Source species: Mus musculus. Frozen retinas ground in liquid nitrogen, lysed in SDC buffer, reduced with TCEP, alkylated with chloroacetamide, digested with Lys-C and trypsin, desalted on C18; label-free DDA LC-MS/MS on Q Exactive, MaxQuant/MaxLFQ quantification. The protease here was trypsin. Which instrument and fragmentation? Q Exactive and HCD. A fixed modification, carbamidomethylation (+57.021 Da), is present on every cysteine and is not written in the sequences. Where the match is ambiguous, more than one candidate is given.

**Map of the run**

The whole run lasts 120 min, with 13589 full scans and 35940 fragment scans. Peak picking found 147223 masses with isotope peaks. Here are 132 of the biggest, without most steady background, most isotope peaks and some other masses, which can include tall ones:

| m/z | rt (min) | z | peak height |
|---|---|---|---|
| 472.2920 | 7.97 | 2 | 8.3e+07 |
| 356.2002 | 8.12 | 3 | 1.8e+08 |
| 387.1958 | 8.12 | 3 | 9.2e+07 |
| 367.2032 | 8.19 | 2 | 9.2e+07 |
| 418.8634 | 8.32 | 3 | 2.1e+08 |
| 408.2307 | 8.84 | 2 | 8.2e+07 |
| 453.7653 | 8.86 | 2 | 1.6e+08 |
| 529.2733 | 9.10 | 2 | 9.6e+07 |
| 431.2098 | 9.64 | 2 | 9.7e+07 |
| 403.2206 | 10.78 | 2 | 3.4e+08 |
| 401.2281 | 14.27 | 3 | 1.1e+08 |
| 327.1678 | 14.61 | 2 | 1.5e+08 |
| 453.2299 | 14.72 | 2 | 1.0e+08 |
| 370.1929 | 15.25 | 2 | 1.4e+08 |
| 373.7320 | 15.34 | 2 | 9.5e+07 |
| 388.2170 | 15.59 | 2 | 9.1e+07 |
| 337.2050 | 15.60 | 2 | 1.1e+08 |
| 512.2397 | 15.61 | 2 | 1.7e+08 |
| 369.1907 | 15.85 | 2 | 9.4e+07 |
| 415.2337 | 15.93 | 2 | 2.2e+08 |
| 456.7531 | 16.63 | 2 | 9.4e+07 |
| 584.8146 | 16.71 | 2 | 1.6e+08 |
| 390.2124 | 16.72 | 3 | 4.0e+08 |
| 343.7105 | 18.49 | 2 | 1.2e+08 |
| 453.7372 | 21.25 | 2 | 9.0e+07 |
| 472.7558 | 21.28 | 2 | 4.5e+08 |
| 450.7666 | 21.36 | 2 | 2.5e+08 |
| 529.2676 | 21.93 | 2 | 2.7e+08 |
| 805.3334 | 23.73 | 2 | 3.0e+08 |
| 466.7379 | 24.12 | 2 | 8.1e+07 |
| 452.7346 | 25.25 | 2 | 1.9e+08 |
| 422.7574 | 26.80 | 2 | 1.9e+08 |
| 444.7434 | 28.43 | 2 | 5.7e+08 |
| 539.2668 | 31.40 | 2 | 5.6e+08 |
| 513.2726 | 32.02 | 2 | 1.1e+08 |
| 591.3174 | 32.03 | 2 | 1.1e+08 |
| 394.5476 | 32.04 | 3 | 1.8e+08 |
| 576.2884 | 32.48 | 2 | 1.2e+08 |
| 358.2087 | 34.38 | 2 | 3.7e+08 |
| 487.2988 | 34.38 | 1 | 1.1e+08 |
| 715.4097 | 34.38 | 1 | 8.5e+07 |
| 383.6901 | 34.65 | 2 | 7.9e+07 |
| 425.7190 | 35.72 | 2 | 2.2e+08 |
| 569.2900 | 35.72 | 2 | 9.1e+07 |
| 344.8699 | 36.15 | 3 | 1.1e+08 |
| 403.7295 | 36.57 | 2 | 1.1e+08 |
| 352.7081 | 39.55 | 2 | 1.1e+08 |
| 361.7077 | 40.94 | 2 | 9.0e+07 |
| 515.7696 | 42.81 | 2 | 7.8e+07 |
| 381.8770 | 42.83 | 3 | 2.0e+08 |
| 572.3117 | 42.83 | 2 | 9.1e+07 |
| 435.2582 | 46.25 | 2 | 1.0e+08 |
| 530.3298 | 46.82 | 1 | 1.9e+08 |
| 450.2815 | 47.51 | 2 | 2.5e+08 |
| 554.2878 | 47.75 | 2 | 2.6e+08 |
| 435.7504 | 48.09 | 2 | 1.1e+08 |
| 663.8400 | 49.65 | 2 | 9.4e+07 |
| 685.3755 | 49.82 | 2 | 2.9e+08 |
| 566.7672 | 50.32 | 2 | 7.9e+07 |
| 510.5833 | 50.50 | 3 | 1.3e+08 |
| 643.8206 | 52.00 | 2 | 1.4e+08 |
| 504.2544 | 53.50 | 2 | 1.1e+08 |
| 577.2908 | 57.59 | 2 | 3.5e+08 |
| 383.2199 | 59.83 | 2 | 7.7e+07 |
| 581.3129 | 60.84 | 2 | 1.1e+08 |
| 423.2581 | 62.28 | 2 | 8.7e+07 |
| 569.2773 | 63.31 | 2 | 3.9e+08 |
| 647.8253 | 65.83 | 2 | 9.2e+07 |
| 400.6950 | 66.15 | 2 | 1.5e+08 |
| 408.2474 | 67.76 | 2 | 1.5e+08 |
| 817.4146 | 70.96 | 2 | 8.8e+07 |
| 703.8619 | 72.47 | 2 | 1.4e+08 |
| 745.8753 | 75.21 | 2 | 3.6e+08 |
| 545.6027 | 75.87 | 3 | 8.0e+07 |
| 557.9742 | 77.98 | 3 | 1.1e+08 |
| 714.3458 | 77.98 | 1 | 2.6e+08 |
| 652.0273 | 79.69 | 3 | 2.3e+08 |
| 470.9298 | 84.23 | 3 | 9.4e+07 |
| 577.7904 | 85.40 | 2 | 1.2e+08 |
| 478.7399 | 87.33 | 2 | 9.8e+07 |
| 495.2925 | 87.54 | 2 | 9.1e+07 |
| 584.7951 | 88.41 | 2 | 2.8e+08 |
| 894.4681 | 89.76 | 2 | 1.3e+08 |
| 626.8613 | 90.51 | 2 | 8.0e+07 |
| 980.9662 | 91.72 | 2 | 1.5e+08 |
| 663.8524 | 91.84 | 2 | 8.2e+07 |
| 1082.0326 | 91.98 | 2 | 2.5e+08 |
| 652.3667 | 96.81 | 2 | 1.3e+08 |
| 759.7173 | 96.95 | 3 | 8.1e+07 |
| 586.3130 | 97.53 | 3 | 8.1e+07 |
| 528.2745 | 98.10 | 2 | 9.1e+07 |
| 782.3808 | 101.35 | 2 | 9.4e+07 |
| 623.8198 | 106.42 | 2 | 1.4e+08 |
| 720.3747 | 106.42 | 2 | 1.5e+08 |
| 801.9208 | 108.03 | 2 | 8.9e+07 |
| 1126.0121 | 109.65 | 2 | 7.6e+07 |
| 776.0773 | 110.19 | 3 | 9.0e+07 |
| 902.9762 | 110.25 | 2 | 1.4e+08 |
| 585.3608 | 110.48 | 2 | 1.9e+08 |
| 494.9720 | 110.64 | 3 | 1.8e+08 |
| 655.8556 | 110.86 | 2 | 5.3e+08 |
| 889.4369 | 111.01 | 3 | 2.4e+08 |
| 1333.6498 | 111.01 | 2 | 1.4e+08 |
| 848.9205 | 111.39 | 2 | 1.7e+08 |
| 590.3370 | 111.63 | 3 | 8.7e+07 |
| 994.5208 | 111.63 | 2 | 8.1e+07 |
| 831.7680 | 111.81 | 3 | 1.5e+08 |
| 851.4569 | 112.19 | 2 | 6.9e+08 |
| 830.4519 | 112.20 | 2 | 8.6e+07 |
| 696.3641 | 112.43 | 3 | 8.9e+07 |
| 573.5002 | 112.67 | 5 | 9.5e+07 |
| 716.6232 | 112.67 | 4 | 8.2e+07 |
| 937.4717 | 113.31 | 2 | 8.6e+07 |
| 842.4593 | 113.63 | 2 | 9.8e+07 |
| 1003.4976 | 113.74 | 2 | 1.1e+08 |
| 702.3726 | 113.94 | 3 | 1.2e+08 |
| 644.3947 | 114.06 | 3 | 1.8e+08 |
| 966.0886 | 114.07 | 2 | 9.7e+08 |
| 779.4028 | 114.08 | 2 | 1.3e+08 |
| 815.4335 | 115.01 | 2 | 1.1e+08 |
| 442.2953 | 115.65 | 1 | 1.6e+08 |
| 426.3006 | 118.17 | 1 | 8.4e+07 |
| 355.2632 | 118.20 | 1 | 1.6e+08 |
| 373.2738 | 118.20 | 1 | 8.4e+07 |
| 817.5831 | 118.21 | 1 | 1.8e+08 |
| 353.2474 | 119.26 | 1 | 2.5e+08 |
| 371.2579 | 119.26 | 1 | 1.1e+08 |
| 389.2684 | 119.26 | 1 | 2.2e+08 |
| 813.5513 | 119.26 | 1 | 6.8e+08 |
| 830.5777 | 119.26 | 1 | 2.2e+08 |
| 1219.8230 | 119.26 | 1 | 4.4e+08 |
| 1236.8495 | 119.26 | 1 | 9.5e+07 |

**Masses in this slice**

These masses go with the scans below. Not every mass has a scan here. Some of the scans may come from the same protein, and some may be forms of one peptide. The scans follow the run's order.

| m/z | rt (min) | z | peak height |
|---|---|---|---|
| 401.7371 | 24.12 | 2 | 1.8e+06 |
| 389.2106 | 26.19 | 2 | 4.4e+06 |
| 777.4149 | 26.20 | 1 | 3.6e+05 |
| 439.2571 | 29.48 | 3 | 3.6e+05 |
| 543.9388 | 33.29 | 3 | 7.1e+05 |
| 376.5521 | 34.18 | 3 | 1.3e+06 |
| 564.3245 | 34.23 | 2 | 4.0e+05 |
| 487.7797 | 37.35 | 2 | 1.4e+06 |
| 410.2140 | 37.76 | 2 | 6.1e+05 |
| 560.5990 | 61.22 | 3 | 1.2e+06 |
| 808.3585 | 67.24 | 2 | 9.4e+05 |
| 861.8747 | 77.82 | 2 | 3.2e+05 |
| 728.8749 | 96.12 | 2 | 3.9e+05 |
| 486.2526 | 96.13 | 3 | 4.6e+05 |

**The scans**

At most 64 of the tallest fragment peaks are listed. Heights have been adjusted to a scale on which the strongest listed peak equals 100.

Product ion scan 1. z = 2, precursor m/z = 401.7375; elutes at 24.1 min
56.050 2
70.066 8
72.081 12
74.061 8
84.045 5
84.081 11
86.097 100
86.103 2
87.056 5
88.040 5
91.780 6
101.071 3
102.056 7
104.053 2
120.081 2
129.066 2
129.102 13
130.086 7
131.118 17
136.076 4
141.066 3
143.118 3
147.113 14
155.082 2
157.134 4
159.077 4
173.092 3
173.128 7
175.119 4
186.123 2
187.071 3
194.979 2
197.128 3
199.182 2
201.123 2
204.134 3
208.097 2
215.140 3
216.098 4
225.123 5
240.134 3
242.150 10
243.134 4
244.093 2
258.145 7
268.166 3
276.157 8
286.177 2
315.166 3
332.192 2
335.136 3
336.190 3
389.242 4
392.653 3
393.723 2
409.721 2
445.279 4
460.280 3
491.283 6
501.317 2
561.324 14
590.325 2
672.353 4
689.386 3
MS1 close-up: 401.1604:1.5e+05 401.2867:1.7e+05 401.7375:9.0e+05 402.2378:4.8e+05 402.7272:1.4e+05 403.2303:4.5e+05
Explained peaks:
mz,ion
147.113,y1
276.157,y2
389.242,y3
460.280,y4
561.324,y5
689.386,y6
242.150,b2
129.102,y1-H2O
130.086,y1-NH3
258.145,y2-H2O
672.353,y6-NH3
336.190,y6-H2O²⁺
225.123,b2-NH3
155.082,int TA-H2O
173.092,int TA
215.140,int IE-CO
243.134,int IE
268.166,int TAI-H2O
286.177,int TAI
74.061,immonium T
84.045,immonium E-H2O
84.081,immonium K-NH3
86.097,immonium L/I
101.071,immonium Q
102.056,immonium E
Best hit: LQTAIEK (98%)
From: Protein PALS2 (Pals2, Q9JLB0) (or a close relative)

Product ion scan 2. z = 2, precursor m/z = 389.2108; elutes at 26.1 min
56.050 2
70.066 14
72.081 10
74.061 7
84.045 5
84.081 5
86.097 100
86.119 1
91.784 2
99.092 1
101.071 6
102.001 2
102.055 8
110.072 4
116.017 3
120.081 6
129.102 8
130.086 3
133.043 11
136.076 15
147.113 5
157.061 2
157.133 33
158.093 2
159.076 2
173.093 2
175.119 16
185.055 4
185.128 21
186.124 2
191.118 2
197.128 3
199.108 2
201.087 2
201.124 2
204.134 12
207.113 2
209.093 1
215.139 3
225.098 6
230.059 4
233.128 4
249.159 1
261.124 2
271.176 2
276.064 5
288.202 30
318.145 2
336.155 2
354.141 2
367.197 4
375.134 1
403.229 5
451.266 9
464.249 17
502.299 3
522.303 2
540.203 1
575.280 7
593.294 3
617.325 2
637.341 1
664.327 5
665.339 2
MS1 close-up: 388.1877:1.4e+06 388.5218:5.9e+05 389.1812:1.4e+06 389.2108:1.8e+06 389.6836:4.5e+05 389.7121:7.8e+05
Explained peaks:
mz,ion
147.113,y1
204.134,y2
367.197,y3
464.249,y4
593.294,y5
664.327,y6
185.128,b2
129.102,y1-H2O
130.086,y1-NH3
186.124,y2-H2O
575.280,y5-H2O
157.133,a2
173.093,int AE-CO
201.087,int AE
233.128,int PY-CO
261.124,int PY
318.145,int PYG
70.066,immonium P
84.045,immonium E-H2O
84.081,immonium K-NH3
86.097,immonium L/I
102.055,immonium E
136.076,immonium Y
Best hit: LAEPYGK (99%)
From: Matrin-3 (Matr3, Q8K310)

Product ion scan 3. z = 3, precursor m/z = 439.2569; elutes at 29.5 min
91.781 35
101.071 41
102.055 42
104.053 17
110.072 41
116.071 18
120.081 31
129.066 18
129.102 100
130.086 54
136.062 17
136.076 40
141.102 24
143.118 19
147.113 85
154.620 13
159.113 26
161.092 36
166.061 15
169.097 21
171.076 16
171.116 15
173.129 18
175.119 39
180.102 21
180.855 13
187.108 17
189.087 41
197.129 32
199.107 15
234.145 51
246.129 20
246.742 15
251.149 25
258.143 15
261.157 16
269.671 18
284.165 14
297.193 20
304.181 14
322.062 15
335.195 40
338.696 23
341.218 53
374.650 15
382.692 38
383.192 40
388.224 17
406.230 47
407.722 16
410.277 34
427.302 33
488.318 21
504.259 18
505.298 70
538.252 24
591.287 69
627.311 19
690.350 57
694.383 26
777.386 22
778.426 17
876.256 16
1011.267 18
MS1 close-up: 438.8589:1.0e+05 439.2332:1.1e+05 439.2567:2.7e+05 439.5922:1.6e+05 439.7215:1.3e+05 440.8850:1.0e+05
Explained peaks:
mz,ion
147.113,y1
234.145,y2
335.195,y3
406.230,y4
505.298,y5
778.426,y8
297.193,b3
410.277,b4
269.671,b5²⁺
129.102,y1-H2O
130.086,y1-NH3
388.224,y4-H2O
197.129,b4-NH3²⁺
261.157,b5-NH3²⁺
304.181,b6-H2O²⁺
694.383,b7-H2O
101.071,immonium Q
Best hit: KPALQSSVVATSK (99%)
From: Pinin (Pnn, O35691)

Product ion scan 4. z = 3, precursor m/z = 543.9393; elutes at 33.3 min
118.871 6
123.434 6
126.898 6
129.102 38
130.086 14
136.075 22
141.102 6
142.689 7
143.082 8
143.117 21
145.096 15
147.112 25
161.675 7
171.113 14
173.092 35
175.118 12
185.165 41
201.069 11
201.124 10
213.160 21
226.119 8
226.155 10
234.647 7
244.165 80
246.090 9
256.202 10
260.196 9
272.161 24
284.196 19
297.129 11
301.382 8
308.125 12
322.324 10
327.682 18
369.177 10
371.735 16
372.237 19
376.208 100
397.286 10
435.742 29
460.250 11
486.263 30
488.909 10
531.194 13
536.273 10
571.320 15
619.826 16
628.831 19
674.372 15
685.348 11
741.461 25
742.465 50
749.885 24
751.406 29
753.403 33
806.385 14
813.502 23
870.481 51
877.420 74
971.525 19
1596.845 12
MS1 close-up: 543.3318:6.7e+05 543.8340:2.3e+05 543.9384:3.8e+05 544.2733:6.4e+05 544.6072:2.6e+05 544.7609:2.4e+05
Explained peaks:
mz,ion
147.112,y1
870.481,y7
435.742,y7²⁺
971.525,y8
486.263,y8²⁺
571.320,y10²⁺
628.831,y11²⁺
749.885,y13²⁺
246.090,b2
129.102,y1-H2O
130.086,y1-NH3
619.826,y11-H2O²⁺
272.161,int GLT
Best hit: MNQDGLTPQQRVDK (99%)
From: Hippocalcin-like protein 4 (Hpcal4, Q8BGZ1)

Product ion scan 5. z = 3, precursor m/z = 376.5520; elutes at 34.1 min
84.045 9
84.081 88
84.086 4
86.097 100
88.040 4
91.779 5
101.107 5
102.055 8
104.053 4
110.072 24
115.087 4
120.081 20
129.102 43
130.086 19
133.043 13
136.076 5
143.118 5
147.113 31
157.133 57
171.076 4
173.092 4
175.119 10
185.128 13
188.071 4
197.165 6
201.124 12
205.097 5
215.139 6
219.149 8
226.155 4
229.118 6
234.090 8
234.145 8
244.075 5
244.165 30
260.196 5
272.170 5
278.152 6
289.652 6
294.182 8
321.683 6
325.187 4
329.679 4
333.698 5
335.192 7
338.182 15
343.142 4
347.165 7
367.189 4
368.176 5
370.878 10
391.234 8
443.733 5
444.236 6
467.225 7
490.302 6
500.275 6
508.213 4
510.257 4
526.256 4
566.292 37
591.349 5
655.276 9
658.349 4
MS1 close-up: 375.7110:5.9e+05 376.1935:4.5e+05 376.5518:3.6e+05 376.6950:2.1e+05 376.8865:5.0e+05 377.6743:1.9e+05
Explained peaks:
mz,ion
147.113,y1
234.145,y2
335.192,y3
658.349,y6
329.679,y6²⁺
443.733,y8²⁺
500.275,y9²⁺
129.102,y1-H2O
130.086,y1-NH3
101.107,a1
370.878,p-NH3³⁺
338.182,int LSH
84.081,immonium K-NH3
86.097,immonium L/I
88.040,immonium D
110.072,immonium H
Best hit: KIDLSHVTSK (99%)
From: Microtubule-associated protein 2 (Map2, P20357)

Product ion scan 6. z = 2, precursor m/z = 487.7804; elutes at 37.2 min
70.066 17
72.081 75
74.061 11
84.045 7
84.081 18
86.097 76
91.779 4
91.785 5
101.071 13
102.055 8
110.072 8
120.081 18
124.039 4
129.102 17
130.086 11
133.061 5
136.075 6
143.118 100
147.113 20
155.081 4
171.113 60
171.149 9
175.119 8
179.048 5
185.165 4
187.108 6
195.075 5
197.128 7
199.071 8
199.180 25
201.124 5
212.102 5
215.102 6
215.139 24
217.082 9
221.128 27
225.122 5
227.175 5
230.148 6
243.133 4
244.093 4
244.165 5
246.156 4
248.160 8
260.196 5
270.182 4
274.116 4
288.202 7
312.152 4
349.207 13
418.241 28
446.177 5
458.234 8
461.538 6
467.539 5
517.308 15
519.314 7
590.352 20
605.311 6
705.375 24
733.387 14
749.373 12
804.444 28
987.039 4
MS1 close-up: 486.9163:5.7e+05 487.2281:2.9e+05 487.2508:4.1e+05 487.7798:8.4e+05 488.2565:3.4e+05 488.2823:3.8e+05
Explained peaks:
mz,ion
147.113,y1
248.160,y2
349.207,y3
519.314,y5
590.352,y6
705.375,y7
804.444,y8
171.113,b2
270.182,b3
129.102,y1-H2O
130.086,y1-NH3
230.148,y2-H2O
143.118,a2
187.108,int VD-CO
197.128,int IT-H2O
215.102,int VD
215.139,int IT
244.093,int DAG
72.081,immonium V
74.061,immonium T
84.081,immonium K-NH3
86.097,immonium L/I
Best hit: AVVDAGITTK (99%)
From: Protein PALS2 (Pals2, Q9JLB0)

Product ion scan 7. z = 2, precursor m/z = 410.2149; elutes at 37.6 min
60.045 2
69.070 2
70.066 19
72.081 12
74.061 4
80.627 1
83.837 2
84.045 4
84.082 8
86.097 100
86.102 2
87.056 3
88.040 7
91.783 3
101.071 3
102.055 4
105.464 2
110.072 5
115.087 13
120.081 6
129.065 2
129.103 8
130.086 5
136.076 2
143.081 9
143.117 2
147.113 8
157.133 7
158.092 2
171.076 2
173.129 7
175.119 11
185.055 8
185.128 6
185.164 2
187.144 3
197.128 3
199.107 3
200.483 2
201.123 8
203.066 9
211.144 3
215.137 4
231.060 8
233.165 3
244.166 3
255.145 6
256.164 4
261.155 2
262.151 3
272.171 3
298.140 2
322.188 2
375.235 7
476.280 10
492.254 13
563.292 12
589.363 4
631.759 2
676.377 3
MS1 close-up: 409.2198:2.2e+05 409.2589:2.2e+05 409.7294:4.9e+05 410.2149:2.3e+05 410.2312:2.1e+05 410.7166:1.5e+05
Explained peaks:
mz,ion
175.119,y1
262.151,y2
375.235,y3
476.280,y4
589.363,y5
231.060,b2
158.092,y1-NH3
88.040,a1
203.066,a2
60.045,immonium S
74.061,immonium T
86.097,immonium L/I
Best hit: DDLTLSR (80%) or another sequence or form (20%)
From: Microtubule-associated protein 2 (Map2, P20357), if the peptide is right

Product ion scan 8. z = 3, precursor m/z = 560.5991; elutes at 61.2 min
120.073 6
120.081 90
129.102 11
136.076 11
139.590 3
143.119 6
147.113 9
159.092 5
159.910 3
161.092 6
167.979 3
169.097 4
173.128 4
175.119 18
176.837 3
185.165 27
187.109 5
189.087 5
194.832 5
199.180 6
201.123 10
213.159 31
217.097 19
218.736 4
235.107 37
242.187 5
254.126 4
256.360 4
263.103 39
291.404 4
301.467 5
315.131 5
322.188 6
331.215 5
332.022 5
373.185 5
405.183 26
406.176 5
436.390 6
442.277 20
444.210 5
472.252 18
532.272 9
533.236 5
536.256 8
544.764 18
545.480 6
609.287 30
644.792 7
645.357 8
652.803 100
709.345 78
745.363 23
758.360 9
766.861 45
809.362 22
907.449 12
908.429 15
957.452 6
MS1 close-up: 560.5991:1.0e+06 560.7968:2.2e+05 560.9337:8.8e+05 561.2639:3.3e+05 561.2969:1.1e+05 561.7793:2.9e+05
Explained peaks:
mz,ion
175.119,y1
442.277,y4
544.764,y9²⁺
609.287,y10²⁺
652.803,y11²⁺
709.345,y12²⁺
766.861,y13²⁺
263.103,b2
957.452,y8-NH3
536.256,y9-NH3²⁺
235.107,a2
173.128,int LS-CO
201.123,int LS
373.185,int SER
444.210,int LSEN
120.081,immonium F
Best hit: FDLSENCSERPGLR (99%)
From: Dynactin subunit 1 (Dctn1, O08788)

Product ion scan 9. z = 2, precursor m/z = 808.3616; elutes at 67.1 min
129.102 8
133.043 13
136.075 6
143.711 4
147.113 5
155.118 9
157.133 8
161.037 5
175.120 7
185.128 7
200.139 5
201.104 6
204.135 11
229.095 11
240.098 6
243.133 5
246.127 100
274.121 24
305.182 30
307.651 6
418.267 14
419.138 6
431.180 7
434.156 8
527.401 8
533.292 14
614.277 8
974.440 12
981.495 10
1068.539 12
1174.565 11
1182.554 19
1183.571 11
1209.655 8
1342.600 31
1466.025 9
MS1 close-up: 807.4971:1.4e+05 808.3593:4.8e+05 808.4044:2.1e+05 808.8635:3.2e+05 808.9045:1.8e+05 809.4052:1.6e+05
Explained peaks:
mz,ion
147.113,y1
204.135,y2
305.182,y3
418.267,y4
533.292,y5
981.495,y9
1068.539,y10
1182.554,y11
1342.600,y12
274.121,b2
434.156,b3
129.102,y1-H2O
133.043,a1
246.127,a2
419.138,int CNSG
136.075,immonium Y
Best hit: CICNSGYEVDITGK (99%)
From: Fibrillin-1 (Fbn1, Q61554)

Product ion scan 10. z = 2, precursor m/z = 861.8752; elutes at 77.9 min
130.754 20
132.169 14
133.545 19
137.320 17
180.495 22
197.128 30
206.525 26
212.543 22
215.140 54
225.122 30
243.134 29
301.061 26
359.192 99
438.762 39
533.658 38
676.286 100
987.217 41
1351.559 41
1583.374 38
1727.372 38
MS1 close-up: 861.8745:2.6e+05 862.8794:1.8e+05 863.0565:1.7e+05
Explained peaks:
mz,ion
359.192,y3
1351.559,y11
676.286,y11²⁺
243.134,b2
225.122,b2-H2O
215.140,a2
Best hit: ELEPEM(ox)EFDVEPDK (60%) or another sequence or form (40%)
From: Pinin (Pnn, O35691), if the peptide is right

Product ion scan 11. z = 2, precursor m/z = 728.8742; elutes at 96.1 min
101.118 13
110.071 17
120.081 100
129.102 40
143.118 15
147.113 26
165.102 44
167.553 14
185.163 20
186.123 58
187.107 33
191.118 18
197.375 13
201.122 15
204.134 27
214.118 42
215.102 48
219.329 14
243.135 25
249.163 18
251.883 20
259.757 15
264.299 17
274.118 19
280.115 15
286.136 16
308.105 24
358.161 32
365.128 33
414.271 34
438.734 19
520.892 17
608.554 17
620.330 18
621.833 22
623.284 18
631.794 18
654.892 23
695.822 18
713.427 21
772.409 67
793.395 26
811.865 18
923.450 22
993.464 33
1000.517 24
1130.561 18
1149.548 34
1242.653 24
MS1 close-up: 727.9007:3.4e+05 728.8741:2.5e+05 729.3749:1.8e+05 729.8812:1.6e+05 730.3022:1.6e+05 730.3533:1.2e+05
Explained peaks:
mz,ion
147.113,y1
204.134,y2
772.409,y6
1000.517,y8
1242.653,y10
621.833,y10²⁺
215.102,b2
129.102,y1-H2O
186.123,y2-H2O
187.107,a2
358.161,int LED
Best hit: DVLEDIPRWEGK (90%)
From: Microtubule-associated protein 2 (Map2, P20357)

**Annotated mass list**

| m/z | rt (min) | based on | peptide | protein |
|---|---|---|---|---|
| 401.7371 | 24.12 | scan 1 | LQTAIEK | Pals2 (or a close relative) |
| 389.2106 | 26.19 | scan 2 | LAEPYGK | Matr3 |
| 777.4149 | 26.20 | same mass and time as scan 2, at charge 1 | LAEPYGK | Matr3 |
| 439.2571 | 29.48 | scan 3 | KPALQSSVVATSK | Pnn |
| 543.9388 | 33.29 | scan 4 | MNQDGLTPQQRVDK | Hpcal4 |
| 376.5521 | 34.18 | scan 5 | KIDLSHVTSK | Map2 |
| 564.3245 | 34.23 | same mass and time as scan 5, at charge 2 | KIDLSHVTSK | Map2 |
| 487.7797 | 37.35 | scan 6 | AVVDAGITTK | Pals2 |
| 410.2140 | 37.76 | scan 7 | DDLTLSR (uncertain) | Map2, if the peptide is right |
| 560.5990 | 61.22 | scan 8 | FDLSENCSERPGLR | Dctn1 |
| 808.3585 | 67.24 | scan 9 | CICNSGYEVDITGK | Fbn1 |
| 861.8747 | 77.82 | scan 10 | ELEPEM(ox)EFDVEPDK (uncertain) | Pnn, if the peptide is right |
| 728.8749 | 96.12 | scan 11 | DVLEDIPRWEGK | Map2 |
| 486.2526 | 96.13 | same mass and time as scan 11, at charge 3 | DVLEDIPRWEGK | Map2 |

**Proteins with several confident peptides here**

- Scans 1 and 6: 2 peptides of Protein PALS2 (Pals2, Q9JLB0). These scans cover residues 483-492 and 533-539 of its 553 residues. 1 of the peptides could also come from a close relative.
- Scans 5 and 11: 2 peptides of Microtubule-associated protein 2 (Map2, P20357). These scans cover residues 294-305 and 1699-1708 of its 1828 residues. Scan 7 may belong here too.